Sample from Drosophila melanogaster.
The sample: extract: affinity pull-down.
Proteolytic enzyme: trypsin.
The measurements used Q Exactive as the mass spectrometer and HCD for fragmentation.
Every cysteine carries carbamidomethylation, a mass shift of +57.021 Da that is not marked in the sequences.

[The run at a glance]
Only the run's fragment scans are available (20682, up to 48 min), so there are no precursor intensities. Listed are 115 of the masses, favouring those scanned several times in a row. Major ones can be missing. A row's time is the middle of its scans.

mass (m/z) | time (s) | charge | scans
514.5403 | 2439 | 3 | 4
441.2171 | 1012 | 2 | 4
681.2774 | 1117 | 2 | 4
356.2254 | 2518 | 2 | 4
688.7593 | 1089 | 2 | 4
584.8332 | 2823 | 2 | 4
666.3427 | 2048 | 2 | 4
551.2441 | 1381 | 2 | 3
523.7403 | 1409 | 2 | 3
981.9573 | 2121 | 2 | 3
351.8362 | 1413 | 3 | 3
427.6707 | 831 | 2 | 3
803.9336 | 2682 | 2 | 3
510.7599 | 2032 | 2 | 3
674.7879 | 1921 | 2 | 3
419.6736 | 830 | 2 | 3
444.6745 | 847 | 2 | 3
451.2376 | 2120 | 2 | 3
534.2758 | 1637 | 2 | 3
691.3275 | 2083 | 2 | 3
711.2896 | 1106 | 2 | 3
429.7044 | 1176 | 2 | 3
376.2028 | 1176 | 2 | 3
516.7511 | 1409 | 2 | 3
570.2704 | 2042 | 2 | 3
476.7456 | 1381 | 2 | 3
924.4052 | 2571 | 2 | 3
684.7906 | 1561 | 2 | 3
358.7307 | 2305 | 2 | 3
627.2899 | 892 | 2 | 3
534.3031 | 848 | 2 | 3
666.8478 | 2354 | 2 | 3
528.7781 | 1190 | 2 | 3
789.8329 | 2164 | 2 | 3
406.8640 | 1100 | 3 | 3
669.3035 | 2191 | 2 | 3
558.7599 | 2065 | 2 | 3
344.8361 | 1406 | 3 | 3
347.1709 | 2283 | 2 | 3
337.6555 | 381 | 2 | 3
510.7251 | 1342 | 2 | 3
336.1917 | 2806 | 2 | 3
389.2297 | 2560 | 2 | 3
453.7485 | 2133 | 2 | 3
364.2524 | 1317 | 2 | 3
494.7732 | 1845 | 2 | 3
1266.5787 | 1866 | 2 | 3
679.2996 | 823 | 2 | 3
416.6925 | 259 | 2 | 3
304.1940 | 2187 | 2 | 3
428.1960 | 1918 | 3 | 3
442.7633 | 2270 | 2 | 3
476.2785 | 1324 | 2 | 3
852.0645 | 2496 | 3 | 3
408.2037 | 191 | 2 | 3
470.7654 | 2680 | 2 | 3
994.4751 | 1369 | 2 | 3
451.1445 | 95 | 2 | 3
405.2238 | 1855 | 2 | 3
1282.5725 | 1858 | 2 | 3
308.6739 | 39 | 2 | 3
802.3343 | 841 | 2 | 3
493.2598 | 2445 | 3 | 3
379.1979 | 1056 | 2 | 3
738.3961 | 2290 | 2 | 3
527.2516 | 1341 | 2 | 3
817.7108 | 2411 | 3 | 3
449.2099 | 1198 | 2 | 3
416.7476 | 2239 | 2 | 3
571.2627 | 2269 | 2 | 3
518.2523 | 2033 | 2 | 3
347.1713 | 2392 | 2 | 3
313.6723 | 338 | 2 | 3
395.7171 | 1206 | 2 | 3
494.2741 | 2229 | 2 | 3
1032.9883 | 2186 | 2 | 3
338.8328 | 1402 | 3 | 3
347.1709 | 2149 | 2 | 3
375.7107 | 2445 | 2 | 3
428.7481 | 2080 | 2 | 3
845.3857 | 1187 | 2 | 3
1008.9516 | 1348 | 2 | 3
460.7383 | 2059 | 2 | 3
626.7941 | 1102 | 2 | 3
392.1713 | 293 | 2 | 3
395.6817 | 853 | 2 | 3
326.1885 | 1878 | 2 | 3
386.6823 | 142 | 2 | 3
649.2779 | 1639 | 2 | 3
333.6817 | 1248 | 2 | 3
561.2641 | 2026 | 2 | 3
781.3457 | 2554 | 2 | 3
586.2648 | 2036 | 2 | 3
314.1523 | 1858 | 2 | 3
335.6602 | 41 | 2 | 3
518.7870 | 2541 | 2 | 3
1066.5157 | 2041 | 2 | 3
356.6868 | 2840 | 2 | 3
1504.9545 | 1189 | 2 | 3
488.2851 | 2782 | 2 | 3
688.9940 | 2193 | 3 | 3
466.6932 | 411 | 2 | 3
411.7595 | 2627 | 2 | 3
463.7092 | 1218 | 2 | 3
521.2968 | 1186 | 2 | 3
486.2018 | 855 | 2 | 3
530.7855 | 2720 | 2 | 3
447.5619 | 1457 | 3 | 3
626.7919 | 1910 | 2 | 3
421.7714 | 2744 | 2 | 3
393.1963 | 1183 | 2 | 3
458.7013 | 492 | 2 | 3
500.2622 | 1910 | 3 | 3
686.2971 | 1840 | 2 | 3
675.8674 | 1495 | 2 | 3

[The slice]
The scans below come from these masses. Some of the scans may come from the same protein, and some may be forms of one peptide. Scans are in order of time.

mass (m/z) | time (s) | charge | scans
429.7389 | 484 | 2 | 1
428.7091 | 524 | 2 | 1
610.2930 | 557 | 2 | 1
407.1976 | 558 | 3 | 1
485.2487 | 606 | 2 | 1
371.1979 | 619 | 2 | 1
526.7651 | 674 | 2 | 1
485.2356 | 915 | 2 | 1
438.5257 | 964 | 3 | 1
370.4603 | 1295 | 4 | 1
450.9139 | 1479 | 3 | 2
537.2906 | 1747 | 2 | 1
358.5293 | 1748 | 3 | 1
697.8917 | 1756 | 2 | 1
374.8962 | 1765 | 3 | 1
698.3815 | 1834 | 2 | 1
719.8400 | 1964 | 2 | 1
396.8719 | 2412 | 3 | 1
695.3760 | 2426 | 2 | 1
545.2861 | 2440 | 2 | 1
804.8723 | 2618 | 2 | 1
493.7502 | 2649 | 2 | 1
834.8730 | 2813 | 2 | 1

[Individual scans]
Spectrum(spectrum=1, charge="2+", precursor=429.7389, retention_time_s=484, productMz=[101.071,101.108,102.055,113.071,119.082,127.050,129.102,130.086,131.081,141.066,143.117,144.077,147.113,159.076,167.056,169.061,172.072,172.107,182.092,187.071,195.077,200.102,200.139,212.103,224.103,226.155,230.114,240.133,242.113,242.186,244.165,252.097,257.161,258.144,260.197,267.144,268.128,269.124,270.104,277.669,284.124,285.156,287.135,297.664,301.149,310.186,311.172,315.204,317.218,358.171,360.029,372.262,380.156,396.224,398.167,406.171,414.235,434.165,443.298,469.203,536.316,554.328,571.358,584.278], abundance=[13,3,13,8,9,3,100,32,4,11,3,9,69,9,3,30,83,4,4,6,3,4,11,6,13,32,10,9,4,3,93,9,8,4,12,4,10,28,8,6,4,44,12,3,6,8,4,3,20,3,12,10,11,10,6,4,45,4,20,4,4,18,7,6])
Explained peaks: 101.071 = Q immonium | 101.108 = K immonium | 102.055 = a1 | 129.102 = y1-H2O | 130.086 = y1-NH3 | 147.113 = y1 | 159.076 = a2 | 169.061 = b2-H2O | 187.071 = b2 | 226.155 = y2-H2O | 244.165 = y2 | 269.124 = internal-GTQ-H2O | 277.669 = y5-NH3^2 | 287.135 = internal-GTQ | 301.149 = internal-TQA | 358.171 = internal-GTQA | 372.262 = y3 | 398.167 = b4-H2O | 443.298 = y4 | 469.203 = b5-H2O | 554.328 = y5-NH3 | 571.358 = y5
Sequence: EGTQAKPK
Confidence: 99%
From: Large ribosomal subunit protein eL37A (RpL37-1, Q9VXX8)

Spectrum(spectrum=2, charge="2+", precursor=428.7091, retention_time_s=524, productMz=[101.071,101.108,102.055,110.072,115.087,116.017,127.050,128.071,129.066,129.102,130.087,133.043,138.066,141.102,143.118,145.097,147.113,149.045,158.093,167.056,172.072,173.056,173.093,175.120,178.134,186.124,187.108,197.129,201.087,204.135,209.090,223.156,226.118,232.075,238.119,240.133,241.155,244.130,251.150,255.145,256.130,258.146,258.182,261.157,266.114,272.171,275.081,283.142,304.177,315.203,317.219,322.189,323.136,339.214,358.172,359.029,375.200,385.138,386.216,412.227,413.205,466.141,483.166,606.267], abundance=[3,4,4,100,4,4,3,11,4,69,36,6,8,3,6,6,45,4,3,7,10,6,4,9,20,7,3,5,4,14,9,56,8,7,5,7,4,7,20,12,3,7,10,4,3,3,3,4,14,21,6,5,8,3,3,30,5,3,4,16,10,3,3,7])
Explained peaks: 101.108 = K immonium | 110.072 = H immonium | 129.102 = y1-H2O | 130.087 = y1-NH3 | 133.043 = C(cam) immonium | 147.113 = y1 | 223.156 = a2 | 232.075 = internal-AC | 244.130 = y2-NH3 | 251.150 = b2 | 261.157 = y2 | 275.081 = internal-CN | 304.177 = b3-H2O | 322.189 = b3 | 358.172 = y3-NH3 | 375.200 = y3 | 606.267 = y5
Sequence: HIACNNK
Confidence: 98%
From: Venom allergen-1 (CG5106, Q0GTC5)

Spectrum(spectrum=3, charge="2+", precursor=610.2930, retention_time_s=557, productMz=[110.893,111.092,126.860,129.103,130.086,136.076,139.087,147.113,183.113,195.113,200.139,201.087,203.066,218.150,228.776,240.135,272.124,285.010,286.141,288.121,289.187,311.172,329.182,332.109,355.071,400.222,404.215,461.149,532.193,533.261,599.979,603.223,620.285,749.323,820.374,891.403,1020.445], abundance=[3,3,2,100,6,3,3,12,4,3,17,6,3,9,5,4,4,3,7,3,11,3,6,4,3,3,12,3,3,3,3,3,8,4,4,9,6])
Explained peaks: 129.103 = y1-H2O | 130.086 = y1-NH3 | 147.113 = y1 | 183.113 = b2-NH3 | 200.139 = b2 | 201.087 = internal-EA | 218.150 = y2 | 272.124 = internal-EAA | 288.121 = internal-AES | 289.187 = y3 | 311.172 = b3-H2O | 329.182 = b3 | 332.109 = internal-SED | 400.222 = b4 | 404.215 = y4 | 461.149 = internal-ESED | 533.261 = y5 | 620.285 = y6 | 749.323 = y7 | 820.374 = y8 | 891.403 = y9 | 1020.445 = y10
Sequence: AKEAAESEDAAK
Confidence: 99%
From: Large ribosomal subunit protein eL13 (RpL13, P41126)

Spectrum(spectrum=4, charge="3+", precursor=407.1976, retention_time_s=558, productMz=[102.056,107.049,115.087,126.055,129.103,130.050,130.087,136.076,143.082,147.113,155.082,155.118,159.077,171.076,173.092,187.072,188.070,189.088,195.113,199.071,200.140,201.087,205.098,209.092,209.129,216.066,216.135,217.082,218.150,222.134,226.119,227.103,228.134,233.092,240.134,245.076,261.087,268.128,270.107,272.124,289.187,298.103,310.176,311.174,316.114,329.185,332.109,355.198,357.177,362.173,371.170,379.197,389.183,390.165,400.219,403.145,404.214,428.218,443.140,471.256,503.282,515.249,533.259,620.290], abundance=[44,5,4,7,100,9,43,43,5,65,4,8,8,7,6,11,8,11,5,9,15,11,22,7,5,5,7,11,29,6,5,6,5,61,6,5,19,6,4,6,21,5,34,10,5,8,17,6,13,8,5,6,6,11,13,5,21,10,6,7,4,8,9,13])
The same neutral mass as scan 3, at another charge and at about the same time. Shared peaks include that scan's b3, b4, y1, y2, y3, y4, y5 and y6.
Explained peaks: 102.056 = E immonium | 129.103 = y1-H2O | 130.087 = y1-NH3 | 147.113 = y1 | 200.140 = b2 | 218.150 = y2 | 272.124 = internal-EAA | 289.187 = y3 | 298.103 = internal-EDA-H2O | 311.174 = b3-H2O | 316.114 = internal-EDA | 329.185 = b3 | 332.109 = internal-SED | 400.219 = b4 | 403.145 = internal-SEDA | 404.214 = y4 | 471.256 = b5 | 515.249 = y5-H2O | 533.259 = y5 | 620.290 = y6
Sequence: AKEAAESEDAAK
Confidence: 99%
From: Large ribosomal subunit protein eL13 (RpL13, P41126)

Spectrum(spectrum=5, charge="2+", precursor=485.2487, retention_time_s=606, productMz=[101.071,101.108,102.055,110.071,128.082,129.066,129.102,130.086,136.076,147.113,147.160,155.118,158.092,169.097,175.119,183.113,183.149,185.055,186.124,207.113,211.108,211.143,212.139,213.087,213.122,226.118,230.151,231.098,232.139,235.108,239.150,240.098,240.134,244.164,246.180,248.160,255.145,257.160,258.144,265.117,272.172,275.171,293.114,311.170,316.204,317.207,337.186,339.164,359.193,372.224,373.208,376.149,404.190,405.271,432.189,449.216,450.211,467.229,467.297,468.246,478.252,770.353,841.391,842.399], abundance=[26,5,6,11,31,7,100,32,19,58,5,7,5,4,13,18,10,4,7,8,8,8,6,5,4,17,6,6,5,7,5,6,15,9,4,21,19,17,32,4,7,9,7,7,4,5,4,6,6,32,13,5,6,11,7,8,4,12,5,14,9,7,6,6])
Explained peaks: 101.108 = a1 | 102.055 = E immonium | 129.102 = y1-H2O | 130.086 = y1-NH3 | 136.076 = Y immonium | 147.113 = y1 | 183.113 = b2-NH3 | 230.151 = y2-H2O | 248.160 = y2 | 359.193 = y3-H2O | 478.252 = y4 | 770.353 = y6 | 841.391 = y7 | 842.399 = y7 13C
Sequence: KAYETETK
Confidence: 99%
From: Obg-like ATPase 1 (CG1354, Q8SWU7)

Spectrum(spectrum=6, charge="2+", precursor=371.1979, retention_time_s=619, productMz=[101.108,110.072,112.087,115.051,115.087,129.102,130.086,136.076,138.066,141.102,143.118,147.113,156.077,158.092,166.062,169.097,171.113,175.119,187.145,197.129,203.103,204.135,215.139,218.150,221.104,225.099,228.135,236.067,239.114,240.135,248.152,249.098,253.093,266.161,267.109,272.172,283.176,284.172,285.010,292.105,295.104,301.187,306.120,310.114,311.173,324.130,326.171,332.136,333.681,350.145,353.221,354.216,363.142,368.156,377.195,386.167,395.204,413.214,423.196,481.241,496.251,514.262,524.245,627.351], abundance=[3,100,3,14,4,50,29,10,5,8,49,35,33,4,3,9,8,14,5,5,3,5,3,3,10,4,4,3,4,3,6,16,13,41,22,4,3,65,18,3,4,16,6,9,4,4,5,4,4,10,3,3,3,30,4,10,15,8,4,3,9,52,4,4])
Explained peaks: 101.108 = K immonium | 110.072 = H immonium | 115.051 = b2 | 129.102 = y1-H2O | 130.086 = y1-NH3 | 143.118 = internal-GL-CO | 147.113 = y1 | 171.113 = internal-GL | 187.145 = internal-LT-CO | 197.129 = internal-LT-H2O | 215.139 = internal-LT | 228.135 = b3 | 239.114 = internal-EH-CO | 249.098 = internal-EH-H2O | 266.161 = y2-H2O | 267.109 = internal-EH | 284.172 = y2 | 311.173 = b4-H2O | 333.681 = y6-H2O^2 | 350.145 = internal-TEH-H2O | 368.156 = internal-TEH | 395.204 = y3-H2O | 413.214 = y3 | 481.241 = internal-LTEH | 496.251 = y4-H2O | 514.262 = y4 | 627.351 = y5
Sequence: GGLTEHK
Confidence: 80%
From: Malic enzyme (Men, Q9NIW2), if the peptide is right

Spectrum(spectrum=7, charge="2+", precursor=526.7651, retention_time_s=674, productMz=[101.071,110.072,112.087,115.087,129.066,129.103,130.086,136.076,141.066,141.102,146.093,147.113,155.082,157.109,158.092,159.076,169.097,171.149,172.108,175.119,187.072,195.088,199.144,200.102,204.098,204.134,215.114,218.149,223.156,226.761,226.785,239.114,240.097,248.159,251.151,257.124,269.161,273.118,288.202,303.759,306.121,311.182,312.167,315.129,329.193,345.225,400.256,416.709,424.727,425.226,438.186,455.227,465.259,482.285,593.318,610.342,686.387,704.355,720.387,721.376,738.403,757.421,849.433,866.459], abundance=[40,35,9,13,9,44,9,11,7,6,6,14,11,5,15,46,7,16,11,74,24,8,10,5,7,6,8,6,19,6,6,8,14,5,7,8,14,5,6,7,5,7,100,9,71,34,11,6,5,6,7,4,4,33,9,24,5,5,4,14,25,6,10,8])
Explained peaks: 101.071 = Q immonium | 110.072 = H immonium | 112.087 = R-NH3 immonium | 157.109 = y1-H2O | 158.092 = y1-NH3 | 159.076 = a2 | 175.119 = y1 | 187.072 = b2 | 288.202 = y2 | 315.129 = b3 | 345.225 = y3 | 425.226 = y7-NH3^2 | 465.259 = y4-NH3 | 482.285 = y4 | 593.318 = y5-NH3 | 610.342 = y5 | 721.376 = y6-NH3 | 738.403 = y6 | 849.433 = y7-NH3 | 866.459 = y7
Sequence: DAQQQHGLR
Confidence: 99%
From: Signal recognition particle subunit SRP68 (Srp68, Q9VSS2)

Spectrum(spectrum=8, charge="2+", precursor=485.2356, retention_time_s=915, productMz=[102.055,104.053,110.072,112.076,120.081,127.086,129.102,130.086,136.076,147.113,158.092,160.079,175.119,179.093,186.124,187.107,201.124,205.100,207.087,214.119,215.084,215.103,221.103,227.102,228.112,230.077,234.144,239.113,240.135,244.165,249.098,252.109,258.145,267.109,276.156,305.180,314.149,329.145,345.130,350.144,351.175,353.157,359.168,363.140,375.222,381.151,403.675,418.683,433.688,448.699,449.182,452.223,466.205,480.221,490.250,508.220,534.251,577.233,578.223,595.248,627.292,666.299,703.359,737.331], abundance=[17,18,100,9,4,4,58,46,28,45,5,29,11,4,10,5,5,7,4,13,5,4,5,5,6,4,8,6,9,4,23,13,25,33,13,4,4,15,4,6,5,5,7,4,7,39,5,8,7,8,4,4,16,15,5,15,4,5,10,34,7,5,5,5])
Explained peaks: 102.055 = a1 | 110.072 = H immonium | 129.102 = y1-H2O | 130.086 = y1-NH3 | 147.113 = y1 | 186.124 = internal-NV-CO | 187.107 = internal-VD-CO | 214.119 = internal-NV | 215.103 = internal-VD | 239.113 = a2 | 249.098 = b2-H2O | 252.109 = internal-HN | 258.145 = y2-H2O | 267.109 = b2 | 276.156 = y2 | 329.145 = internal-NVD | 351.175 = internal-HNV | 353.157 = a3 | 363.140 = b3-H2O | 375.222 = y3 | 381.151 = b3 | 452.223 = a4 | 466.205 = internal-HNVD | 480.221 = b4 | 490.250 = y4 | 577.233 = b5-H2O | 578.223 = b5-NH3 | 595.248 = b5 | 703.359 = y6
Sequence: (+42.01)-SHNVDVEK
Confidence: 99%
From: Inositol-1-monophosphatase (Dmel\CG9391, Q7KTW5)

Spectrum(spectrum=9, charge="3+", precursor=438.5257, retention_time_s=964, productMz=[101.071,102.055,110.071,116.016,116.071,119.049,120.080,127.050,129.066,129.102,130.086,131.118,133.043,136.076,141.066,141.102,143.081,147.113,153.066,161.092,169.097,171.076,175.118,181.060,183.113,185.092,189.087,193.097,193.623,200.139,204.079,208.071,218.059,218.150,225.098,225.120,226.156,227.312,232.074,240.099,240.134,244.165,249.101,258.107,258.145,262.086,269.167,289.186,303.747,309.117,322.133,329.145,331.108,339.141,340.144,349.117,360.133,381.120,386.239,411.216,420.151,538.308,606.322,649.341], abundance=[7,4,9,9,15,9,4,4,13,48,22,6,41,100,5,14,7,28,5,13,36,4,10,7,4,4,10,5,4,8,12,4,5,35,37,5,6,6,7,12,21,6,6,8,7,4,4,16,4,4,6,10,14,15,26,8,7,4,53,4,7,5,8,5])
Explained peaks: 101.071 = Q immonium | 129.102 = y1-H2O | 130.086 = y1-NH3 | 133.043 = C(cam) immonium | 136.076 = Y immonium | 147.113 = y1 | 161.092 = a2 | 171.076 = b2-H2O | 189.087 = b2 | 193.623 = y4^2 | 200.139 = y2-H2O | 218.150 = y2 | 240.134 = internal-PAA | 289.186 = y3 | 331.108 = b3-H2O | 349.117 = b3 | 360.133 = internal-CAQ | 381.120 = internal-CGY | 386.239 = y4 | 420.151 = b4 | 606.322 = y6
Sequence: STCAQCGYPAAK
Confidence: 99%
From: Large ribosomal subunit protein eL37A (RpL37-1, Q9VXX8)

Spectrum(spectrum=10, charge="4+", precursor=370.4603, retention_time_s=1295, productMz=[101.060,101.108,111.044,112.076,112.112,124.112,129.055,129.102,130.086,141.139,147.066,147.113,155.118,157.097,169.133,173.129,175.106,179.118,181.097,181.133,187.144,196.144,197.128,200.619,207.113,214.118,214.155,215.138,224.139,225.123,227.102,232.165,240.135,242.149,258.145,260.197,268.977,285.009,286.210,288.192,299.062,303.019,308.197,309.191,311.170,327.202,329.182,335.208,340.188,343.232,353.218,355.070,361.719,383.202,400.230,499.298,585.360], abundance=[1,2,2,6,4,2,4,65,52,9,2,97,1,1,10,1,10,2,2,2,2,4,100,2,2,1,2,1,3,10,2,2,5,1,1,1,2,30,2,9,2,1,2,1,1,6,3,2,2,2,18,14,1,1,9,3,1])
Explained peaks: 101.108 = a1 | 129.102 = y1-H2O | 130.086 = y1-NH3 | 147.113 = y1 | 240.135 = b2-H2O | 258.145 = b2 | 311.170 = b3-H2O | 329.182 = b3 | 340.188 = internal-PEI | 585.360 = y5
Sequence: KEAPPNEKPEIVK
Confidence: 90%
From: 40S ribosomal protein S15 (RpS15, Q7JZW2)

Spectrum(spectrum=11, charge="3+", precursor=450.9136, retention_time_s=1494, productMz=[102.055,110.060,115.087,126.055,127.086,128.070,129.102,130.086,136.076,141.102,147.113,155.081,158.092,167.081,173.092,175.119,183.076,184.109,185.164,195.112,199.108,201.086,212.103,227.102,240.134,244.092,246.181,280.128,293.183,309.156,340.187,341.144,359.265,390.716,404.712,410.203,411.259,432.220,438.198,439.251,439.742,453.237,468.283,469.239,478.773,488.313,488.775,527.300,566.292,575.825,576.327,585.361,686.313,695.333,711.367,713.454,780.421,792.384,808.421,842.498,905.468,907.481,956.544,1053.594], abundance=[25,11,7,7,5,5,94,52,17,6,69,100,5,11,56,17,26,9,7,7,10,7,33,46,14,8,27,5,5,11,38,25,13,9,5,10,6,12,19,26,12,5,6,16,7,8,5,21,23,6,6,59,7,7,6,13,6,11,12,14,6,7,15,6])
Relative to scan 10, this peptide measures about 128.09 Da lighter. Shared peaks include scan 10's y1 and y5. Shifted by that mass: that scan's b3 to 201.086 (b2 here).
Explained peaks: 102.055 = a1 | 129.102 = y1-H2O | 130.086 = y1-NH3 | 147.113 = y1 | 173.092 = a2 | 183.076 = b2-H2O | 201.086 = b2 | 246.181 = y2 | 280.128 = b3-H2O | 293.183 = y5^2 | 309.156 = internal-PPN | 340.187 = internal-PEI | 341.144 = internal-PNE | 359.265 = y3 | 432.220 = b8^2 | 438.198 = internal-PPNE | 468.283 = internal-KPEI | 469.239 = internal-PNEK | 478.773 = y8^2 | 527.300 = y9^2 | 566.292 = internal-PPNEK | 575.825 = y10^2 | 576.327 = y10^2 13C | 585.361 = y5 | 695.333 = internal-PNEKPE | 713.454 = y6 | 842.498 = y7 | 956.544 = y8 | 1053.594 = y9
Sequence: EAPPNEKPEIVK
Confidence: 99%
From: 40S ribosomal protein S15 (RpS15, Q7JZW2)

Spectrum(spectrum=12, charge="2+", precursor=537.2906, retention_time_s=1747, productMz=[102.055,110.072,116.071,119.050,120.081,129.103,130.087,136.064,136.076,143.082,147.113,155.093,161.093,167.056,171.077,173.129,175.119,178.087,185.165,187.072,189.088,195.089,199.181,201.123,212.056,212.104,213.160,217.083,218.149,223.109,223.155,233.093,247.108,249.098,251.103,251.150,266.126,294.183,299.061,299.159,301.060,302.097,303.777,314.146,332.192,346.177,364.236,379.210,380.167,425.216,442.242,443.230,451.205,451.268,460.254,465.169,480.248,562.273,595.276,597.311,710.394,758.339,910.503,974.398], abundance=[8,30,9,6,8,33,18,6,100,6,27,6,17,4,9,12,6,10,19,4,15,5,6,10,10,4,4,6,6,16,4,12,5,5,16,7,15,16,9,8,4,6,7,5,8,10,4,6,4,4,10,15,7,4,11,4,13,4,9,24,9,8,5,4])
Explained peaks: 110.072 = H immonium | 129.103 = y1-H2O | 130.087 = y1-NH3 | 136.076 = Y immonium | 147.113 = y1 | 201.123 = y2-NH3 | 218.149 = y2 | 223.109 = a2 | 223.155 = internal-IH-CO | 233.093 = b2-H2O | 251.103 = b2 | 251.150 = internal-IH | 266.126 = internal-HQ | 299.159 = y5^2 | 314.146 = internal-QNA | 332.192 = y3 | 346.177 = b3-H2O | 364.236 = internal-LIH | 379.210 = internal-IHQ | 380.167 = internal-HQN | 442.242 = y4-H2O | 443.230 = y4-NH3 | 451.205 = internal-HQNA | 451.268 = internal-SLIH | 460.254 = y4 | 597.311 = y5 | 710.394 = y6 | 910.503 = y8
Sequence: YSLIHQNAK
Confidence: 99%
From: Malic enzyme (Men, Q9NIW2)

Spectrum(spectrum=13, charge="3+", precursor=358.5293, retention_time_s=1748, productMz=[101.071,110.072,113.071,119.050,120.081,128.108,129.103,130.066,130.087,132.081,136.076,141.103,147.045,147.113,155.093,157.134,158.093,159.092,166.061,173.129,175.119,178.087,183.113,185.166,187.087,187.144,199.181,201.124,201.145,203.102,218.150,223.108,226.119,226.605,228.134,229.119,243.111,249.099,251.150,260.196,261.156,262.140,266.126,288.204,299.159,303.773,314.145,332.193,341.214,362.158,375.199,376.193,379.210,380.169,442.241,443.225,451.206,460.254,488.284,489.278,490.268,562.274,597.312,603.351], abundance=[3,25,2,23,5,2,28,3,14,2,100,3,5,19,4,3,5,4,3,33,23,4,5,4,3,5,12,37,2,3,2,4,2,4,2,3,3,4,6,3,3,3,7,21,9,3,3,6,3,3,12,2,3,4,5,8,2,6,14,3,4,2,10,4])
The same neutral mass as scan 12, in a different charge state and at about the same time. Recurring here: scan 12's y1, y2, y3, y4, y5 and y5^2.
Explained peaks: 101.071 = Q immonium | 110.072 = H immonium | 129.103 = y1-H2O | 130.087 = y1-NH3 | 136.076 = Y immonium | 147.113 = y1 | 201.124 = y2-NH3 | 218.150 = y2 | 223.108 = a2 | 243.111 = internal-QN | 251.150 = internal-IH | 266.126 = internal-HQ | 299.159 = y5^2 | 314.145 = internal-QNA | 332.193 = y3 | 379.210 = internal-IHQ | 380.169 = internal-HQN | 442.241 = y4-H2O | 443.225 = y4-NH3 | 451.206 = internal-HQNA | 460.254 = y4 | 597.312 = y5
Sequence: YSLIHQNAK
Confidence: 99%
From: Malic enzyme (Men, Q9NIW2)

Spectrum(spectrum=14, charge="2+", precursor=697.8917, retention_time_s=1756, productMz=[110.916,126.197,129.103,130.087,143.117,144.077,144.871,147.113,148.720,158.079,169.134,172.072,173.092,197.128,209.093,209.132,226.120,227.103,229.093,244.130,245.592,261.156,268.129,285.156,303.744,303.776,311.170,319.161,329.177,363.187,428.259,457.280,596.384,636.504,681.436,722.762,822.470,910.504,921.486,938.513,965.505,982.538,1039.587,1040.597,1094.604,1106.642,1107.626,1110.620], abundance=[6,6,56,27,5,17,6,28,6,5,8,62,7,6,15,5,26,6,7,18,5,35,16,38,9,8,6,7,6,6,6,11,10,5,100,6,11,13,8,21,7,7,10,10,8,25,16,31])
Explained peaks: 129.103 = y1-H2O | 130.087 = y1-NH3 | 144.077 = a2 | 147.113 = y1 | 169.134 = internal-PV-CO | 172.072 = b2 | 173.092 = internal-AT | 197.128 = internal-PV | 209.093 = internal-PE-H2O | 227.103 = internal-PE | 244.130 = y2-NH3 | 261.156 = y2 | 268.129 = b3-NH3 | 285.156 = b3 | 311.170 = internal-PVN | 428.259 = internal-ATVR | 457.280 = y4 | 921.486 = b9-NH3 | 938.513 = b9 | 1039.587 = y9 | 1040.597 = y9 13C | 1110.620 = y10
Sequence: NGLATVRPEPVNK
Confidence: 99%
From: Malic enzyme (Men, Q9NIW2)

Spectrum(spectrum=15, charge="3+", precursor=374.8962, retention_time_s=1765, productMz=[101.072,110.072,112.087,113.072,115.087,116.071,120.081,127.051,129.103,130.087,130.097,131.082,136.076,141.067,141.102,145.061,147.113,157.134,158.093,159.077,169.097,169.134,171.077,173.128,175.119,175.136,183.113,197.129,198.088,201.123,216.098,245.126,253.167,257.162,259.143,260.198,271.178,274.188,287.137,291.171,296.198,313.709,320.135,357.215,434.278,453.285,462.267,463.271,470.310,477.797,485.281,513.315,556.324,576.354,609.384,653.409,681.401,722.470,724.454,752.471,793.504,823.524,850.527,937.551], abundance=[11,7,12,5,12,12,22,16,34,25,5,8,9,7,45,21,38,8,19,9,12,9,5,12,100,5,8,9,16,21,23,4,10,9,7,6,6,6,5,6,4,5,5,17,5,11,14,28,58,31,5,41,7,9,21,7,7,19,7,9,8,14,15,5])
Explained peaks: 112.087 = R-NH3 immonium | 127.051 = internal-SG-H2O | 131.082 = internal-AS-CO | 141.067 = internal-AS-H2O | 141.102 = a2 | 145.061 = internal-SG | 158.093 = y1-NH3 | 159.077 = internal-AS | 169.097 = b2 | 169.134 = internal-PV-CO | 175.119 = y1 | 197.129 = internal-PV | 198.088 = internal-ASG-H2O | 216.098 = internal-ASG | 257.162 = y2-NH3 | 274.188 = y2 | 287.137 = internal-ASGA | 296.198 = internal-PVV | 313.709 = y5^2 | 434.278 = y8^2 | 453.285 = y4-NH3 | 470.310 = y4 | 477.797 = y9^2 | 513.315 = y10^2 | 609.384 = y5-NH3 | 722.470 = y6-NH3 | 793.504 = y7-NH3 | 850.527 = y8-NH3 | 937.551 = y9-NH3
Sequence: PASGALRPVVR
Confidence: 99%
From: Large ribosomal subunit protein eL13 (RpL13, P41126)

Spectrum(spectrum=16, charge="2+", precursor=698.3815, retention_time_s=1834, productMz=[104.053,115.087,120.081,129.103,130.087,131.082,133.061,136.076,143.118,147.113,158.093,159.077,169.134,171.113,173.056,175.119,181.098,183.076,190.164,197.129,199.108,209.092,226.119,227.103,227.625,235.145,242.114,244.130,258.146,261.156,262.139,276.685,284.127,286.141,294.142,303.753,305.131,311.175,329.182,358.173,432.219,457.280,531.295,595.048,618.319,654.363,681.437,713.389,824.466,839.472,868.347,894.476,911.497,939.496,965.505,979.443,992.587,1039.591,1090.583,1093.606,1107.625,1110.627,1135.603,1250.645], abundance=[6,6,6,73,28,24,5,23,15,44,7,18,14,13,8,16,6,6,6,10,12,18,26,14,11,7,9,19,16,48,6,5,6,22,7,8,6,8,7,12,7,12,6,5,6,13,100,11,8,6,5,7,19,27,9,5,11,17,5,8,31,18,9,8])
Compared with scan 14, the neutral mass is about 0.98 Da heavier. The peaks in common include scan 14's y1, y2, y4, y9 and y10. Shifted by that mass: that scan's b2 to 173.056, b3 to 286.141, b9 to 939.496.
Explained peaks: 129.103 = y1-H2O | 130.087 = y1-NH3 | 147.113 = y1 | 173.056 = b2 | 244.130 = y2-NH3 | 258.146 = a3 | 261.156 = y2 | 286.141 = b3 | 311.175 = internal-PVN | 457.280 = y4 | 713.389 = b7 | 839.472 = y7 | 911.497 = a9 | 939.496 = b9 | 1039.591 = y9 | 1093.606 = y10-NH3 | 1107.625 = a11 | 1110.627 = y10 | 1135.603 = b11
Sequence: N(+0.98)GLATVRPEPVNK
Confidence: 98%
From: Malic enzyme (Men, Q9NIW2)

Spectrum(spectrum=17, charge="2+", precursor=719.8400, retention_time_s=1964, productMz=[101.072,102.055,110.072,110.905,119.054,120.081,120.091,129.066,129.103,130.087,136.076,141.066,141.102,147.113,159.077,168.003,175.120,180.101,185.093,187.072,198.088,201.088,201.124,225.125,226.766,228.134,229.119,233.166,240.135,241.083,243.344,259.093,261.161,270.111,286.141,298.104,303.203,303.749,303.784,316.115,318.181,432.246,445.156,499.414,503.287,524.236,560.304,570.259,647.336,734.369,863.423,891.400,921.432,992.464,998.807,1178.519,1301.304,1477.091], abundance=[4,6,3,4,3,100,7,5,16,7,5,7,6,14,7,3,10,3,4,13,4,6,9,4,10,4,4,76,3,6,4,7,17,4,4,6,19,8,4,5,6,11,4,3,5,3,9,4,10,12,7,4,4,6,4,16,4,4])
Explained peaks: 101.072 = internal-GA-CO | 102.055 = E immonium | 120.081 = F immonium | 129.066 = internal-GA | 129.103 = y1-H2O | 130.087 = y1-NH3 | 147.113 = y1 | 159.077 = internal-GE-CO | 187.072 = internal-GE | 201.088 = internal-AE | 233.166 = a2 | 241.083 = internal-EE-H2O | 259.093 = internal-EE | 261.161 = b2 | 286.141 = internal-EGV | 298.104 = internal-GEE-H2O | 303.203 = y3 | 316.115 = internal-GEE | 318.181 = b3 | 432.246 = y4 | 445.156 = internal-GEEE | 503.287 = y5 | 560.304 = y6 | 647.336 = y7 | 734.369 = y8 | 992.464 = y10 | 1178.519 = y12
Sequence: FIGEEESSGAEGVK
Confidence: 99%
From: Inositol-1-monophosphatase (Dmel\CG9391, Q7KTW5)

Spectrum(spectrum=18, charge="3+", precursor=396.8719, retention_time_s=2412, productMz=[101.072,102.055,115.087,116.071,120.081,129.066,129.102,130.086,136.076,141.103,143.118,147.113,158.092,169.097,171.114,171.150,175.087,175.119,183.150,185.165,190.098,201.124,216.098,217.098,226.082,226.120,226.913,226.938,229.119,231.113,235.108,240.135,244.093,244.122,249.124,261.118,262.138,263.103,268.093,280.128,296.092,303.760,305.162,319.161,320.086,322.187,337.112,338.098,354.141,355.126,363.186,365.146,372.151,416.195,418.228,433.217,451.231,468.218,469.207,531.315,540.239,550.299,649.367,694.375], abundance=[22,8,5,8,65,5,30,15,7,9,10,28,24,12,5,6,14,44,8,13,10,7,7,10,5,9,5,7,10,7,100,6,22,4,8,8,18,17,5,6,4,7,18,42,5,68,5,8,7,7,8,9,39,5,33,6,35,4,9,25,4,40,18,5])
Explained peaks: 101.072 = Q immonium | 102.055 = E immonium | 120.081 = F immonium | 141.103 = internal-PA-CO | 143.118 = internal-AV-CO | 158.092 = y1-NH3 | 169.097 = internal-PA | 171.114 = internal-AV | 175.119 = y1 | 201.124 = internal-VE-CO | 216.098 = a2 | 226.082 = b2-H2O | 226.120 = y3^2 | 229.119 = internal-VE | 244.093 = b2 | 305.162 = y2-NH3 | 322.187 = y2 | 354.141 = b3-H2O | 355.126 = b3-NH3 | 372.151 = b3 | 433.217 = y3-H2O | 451.231 = y3 | 469.207 = b4 | 540.239 = b5 | 550.299 = y4 | 649.367 = y5
Sequence: NEQPAVVEFR
Confidence: 99%
From: Large ribosomal subunit protein eL13 (RpL13, P41126)

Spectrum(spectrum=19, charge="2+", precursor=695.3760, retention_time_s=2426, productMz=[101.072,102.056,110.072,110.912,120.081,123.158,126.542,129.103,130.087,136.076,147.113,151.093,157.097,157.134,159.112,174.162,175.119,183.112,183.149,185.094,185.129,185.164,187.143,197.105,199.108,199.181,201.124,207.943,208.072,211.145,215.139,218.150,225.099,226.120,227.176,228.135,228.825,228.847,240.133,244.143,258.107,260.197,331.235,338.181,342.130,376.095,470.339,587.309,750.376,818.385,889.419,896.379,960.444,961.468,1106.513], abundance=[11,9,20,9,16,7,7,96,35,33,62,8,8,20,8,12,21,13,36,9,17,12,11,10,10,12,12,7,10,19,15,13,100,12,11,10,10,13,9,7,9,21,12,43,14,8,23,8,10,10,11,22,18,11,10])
Explained peaks: 101.072 = Q immonium | 129.103 = y1-H2O | 130.087 = y1-NH3 | 147.113 = y1 | 201.124 = y2-NH3 | 218.150 = y2 | 240.133 = b2-NH3 | 331.235 = y3 | 818.385 = b7 | 889.419 = b8 | 960.444 = b9
Sequence: KQDTMVDAAVLAK
Confidence: 99%
From: Isoform A of Arginine kinase 1 (Argk1, P48610-2) (or a close relative)

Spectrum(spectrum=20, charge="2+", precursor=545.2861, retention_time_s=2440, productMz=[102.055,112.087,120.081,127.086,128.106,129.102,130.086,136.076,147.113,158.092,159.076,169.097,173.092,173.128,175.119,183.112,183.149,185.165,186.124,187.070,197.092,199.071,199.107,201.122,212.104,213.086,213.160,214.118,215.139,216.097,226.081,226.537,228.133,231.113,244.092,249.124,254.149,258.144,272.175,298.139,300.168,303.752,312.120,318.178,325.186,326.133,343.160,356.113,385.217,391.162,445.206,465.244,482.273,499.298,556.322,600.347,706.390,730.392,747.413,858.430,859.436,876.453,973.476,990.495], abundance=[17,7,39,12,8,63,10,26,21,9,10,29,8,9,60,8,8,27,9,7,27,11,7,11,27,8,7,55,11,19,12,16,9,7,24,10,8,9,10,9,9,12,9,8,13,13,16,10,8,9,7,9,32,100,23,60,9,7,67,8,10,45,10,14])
Explained peaks: 102.055 = E immonium | 112.087 = R-NH3 immonium | 120.081 = F immonium | 158.092 = y1-NH3 | 175.119 = y1 | 186.124 = a2 | 197.092 = b2-NH3 | 199.107 = internal-TP | 212.104 = internal-PN | 214.118 = b2 | 216.097 = internal-NE-CO | 226.081 = internal-NE-H2O | 228.133 = internal-NL | 231.113 = internal-FT-H2O | 244.092 = internal-NE | 249.124 = internal-FT | 325.186 = internal-PNL | 326.133 = b3-NH3 | 343.160 = b3 | 385.217 = y3-NH3 | 391.162 = internal-NEF | 482.273 = y4-NH3 | 499.298 = y4 | 600.347 = y5 | 730.392 = y6-NH3 | 747.413 = y6 | 859.436 = y7-NH3 | 876.453 = y7 | 973.476 = y8-NH3 | 990.495 = y8
Sequence: VNEFTPNLR
Confidence: 99%
From: Signal recognition particle subunit SRP68 (Srp68, Q9VSS2)

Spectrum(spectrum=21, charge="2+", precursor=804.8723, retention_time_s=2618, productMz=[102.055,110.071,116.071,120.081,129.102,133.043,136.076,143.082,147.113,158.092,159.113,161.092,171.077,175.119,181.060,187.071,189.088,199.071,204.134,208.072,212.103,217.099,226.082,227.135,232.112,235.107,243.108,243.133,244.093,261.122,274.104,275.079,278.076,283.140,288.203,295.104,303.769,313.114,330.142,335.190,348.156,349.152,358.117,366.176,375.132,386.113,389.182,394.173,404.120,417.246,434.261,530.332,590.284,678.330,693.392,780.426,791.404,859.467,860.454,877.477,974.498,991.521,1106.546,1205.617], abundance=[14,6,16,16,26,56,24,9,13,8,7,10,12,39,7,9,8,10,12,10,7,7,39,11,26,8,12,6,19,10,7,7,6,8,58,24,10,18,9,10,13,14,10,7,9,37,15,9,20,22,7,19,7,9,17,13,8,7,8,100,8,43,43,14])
Explained peaks: 102.055 = a1 | 133.043 = C(cam) immonium | 136.076 = Y immonium | 158.092 = y1-NH3 | 175.119 = y1 | 212.103 = internal-NP | 226.082 = b2-H2O | 243.133 = internal-IE | 244.093 = b2 | 275.079 = internal-NC | 288.203 = y2 | 330.142 = internal-PSY-H2O | 348.156 = internal-PSY | 375.132 = internal-CVD | 386.113 = b3-H2O | 404.120 = b3 | 417.246 = y3 | 530.332 = y4 | 590.284 = internal-PSYIE | 693.392 = y5 | 780.426 = y6 | 859.467 = y7-H2O | 860.454 = y7-NH3 | 877.477 = y7 | 974.498 = y8-NH3 | 991.521 = y8 | 1106.546 = y9 | 1205.617 = y10
Sequence: ENCVDNPSYIEIR
Confidence: 99%
From: Signal recognition particle 19 kDa protein (Srp19, P49963)

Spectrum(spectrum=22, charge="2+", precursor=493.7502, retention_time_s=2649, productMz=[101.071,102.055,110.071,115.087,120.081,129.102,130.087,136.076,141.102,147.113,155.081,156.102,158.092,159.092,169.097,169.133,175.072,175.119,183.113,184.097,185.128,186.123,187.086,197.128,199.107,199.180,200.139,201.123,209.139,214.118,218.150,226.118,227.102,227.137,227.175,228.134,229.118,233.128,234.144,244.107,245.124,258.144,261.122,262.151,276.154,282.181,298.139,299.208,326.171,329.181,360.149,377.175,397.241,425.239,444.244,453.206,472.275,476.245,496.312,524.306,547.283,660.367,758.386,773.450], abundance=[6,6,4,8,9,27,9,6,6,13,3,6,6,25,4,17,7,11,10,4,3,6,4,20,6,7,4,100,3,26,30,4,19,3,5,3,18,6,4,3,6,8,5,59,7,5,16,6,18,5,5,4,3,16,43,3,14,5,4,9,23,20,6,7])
Explained peaks: 102.055 = E immonium | 129.102 = y1-H2O | 130.087 = y1-NH3 | 147.113 = y1 | 159.092 = W immonium | 200.139 = y2-H2O | 201.123 = a2 | 218.150 = y2 | 229.118 = b2 | 298.139 = internal-PEA | 329.181 = y3-H2O | 444.244 = y4 | 758.386 = y7
Sequence: DLAGWPEAK
Confidence: 98%
From: Leukotriene A(4) hydrolase (pepCG10602, Q9VJ39)

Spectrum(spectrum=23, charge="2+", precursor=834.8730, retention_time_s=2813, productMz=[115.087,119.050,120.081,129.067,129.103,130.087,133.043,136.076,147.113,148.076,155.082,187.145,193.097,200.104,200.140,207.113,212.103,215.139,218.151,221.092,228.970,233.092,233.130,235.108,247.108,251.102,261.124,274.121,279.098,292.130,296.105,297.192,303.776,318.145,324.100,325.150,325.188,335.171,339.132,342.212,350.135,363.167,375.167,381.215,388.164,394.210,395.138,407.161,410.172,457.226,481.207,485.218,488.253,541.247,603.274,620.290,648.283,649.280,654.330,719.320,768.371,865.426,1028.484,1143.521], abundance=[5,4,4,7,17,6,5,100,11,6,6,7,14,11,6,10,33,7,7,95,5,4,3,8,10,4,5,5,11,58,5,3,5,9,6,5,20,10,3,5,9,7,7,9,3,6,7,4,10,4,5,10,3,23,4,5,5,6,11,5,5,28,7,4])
Explained peaks: 129.067 = internal-GA | 129.103 = y1-H2O | 130.087 = y1-NH3 | 133.043 = C(cam) immonium | 136.076 = Y immonium | 147.113 = y1 | 193.097 = a2 | 200.104 = internal-GAA | 200.140 = y2-H2O | 207.113 = internal-AY-CO | 212.103 = internal-PN | 218.151 = y2 | 221.092 = b2 | 233.130 = internal-YP-CO | 235.108 = internal-AY | 251.102 = internal-YD-CO | 261.124 = internal-YP | 274.121 = b3-H2O | 279.098 = internal-YD | 292.130 = b3 | 296.105 = internal-CY-CO | 324.100 = internal-CY | 325.188 = internal-PNL | 335.171 = a4 | 350.135 = internal-AYD | 363.167 = b4 | 375.167 = internal-YPN | 381.215 = y3 | 388.164 = internal-NLC | 395.138 = internal-CYA | 485.218 = internal-PNLC | 488.253 = internal-YPNL | 541.247 = y4 | 648.283 = internal-PNLCY | 654.330 = y5 | 719.320 = internal-PNLCYA | 768.371 = y6 | 865.426 = y7 | 1028.484 = y8 | 1143.521 = y9
Sequence: YGAAYDYPNLCYAK
Confidence: 99%
From: Venom allergen-1 (CG5106, Q0GTC5)

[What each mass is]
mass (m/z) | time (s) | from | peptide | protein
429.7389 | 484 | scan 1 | EGTQAKPK | RpL37-1
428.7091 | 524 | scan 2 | HIACNNK | Venom allergen-1 (Q0GTC5)
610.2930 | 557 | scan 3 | AKEAAESEDAAK | RpL13
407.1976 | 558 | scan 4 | AKEAAESEDAAK | RpL13
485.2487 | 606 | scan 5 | KAYETETK | CG1354
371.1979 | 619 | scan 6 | GGLTEHK (uncertain) | Men, if the peptide is right
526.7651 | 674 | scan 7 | DAQQQHGLR | Srp68
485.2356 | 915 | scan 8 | (+42.01)-SHNVDVEK | Inositol-1-monophosphatase (Q7KTW5)
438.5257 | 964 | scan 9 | STCAQCGYPAAK | RpL37-1
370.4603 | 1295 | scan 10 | KEAPPNEKPEIVK | RpS15
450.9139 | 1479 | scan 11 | EAPPNEKPEIVK | RpS15
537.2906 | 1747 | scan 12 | YSLIHQNAK | Men
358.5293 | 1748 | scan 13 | YSLIHQNAK | Men
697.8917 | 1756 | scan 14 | NGLATVRPEPVNK | Men
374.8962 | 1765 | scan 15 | PASGALRPVVR | RpL13
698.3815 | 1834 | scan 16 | N(+0.98)GLATVRPEPVNK | Men
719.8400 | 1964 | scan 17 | FIGEEESSGAEGVK | Inositol-1-monophosphatase (Q7KTW5)
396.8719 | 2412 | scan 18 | NEQPAVVEFR | RpL13
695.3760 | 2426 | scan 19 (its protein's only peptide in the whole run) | KQDTMVDAAVLAK | Argk1 (or a close relative) (rests on one peptide)
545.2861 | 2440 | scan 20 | VNEFTPNLR | Srp68
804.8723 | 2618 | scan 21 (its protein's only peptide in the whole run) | ENCVDNPSYIEIR | Srp19 (rests on one peptide)
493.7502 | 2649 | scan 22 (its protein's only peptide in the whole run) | DLAGWPEAK | Leukotriene A(4) hydrolase (Q9VJ39) (rests on one peptide)
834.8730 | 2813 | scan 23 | YGAAYDYPNLCYAK | Venom allergen-1 (Q0GTC5)

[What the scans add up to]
- Scans 1 and 9: 2 peptides of Large ribosomal subunit protein eL37A (RpL37-1, Q9VXX8). These scans cover residues 32-43 and 80-87 of its 93 residues.
- Scans 2 and 23: 2 peptides of Venom allergen-1 (CG5106, Q0GTC5). These scans cover residues 31-37 and 234-247 of its 262 residues.
- Scans 3, 4, 15 and 18: 3 peptides of Large ribosomal subunit protein eL13 (RpL13, P41126). These scans cover residues 49-59, 158-167 and 199-210 of its 218 residues.
- Scans 7 and 20: 2 peptides of Signal recognition particle subunit SRP68 (Srp68, Q9VSS2). These scans cover residues 39-47 and 212-220 of its 604 residues.
- Scans 8 and 17: 2 peptides of Inositol-1-monophosphatase (Dmel\CG9391, Q7KTW5). These scans cover residues 2-9 and 69-82 of its 278 residues.
- Scans 10 and 11: 2 peptides of 40S ribosomal protein S15 (RpS15, Q7JZW2). These scans cover residues 68-80 of its 148 residues.
- Scans 12, 13, 14 and 16: 2 peptides of Malic enzyme (Men, Q9NIW2). These scans cover residues 316-324 and 728-740 of its 763 residues. Scan 6 may belong here too.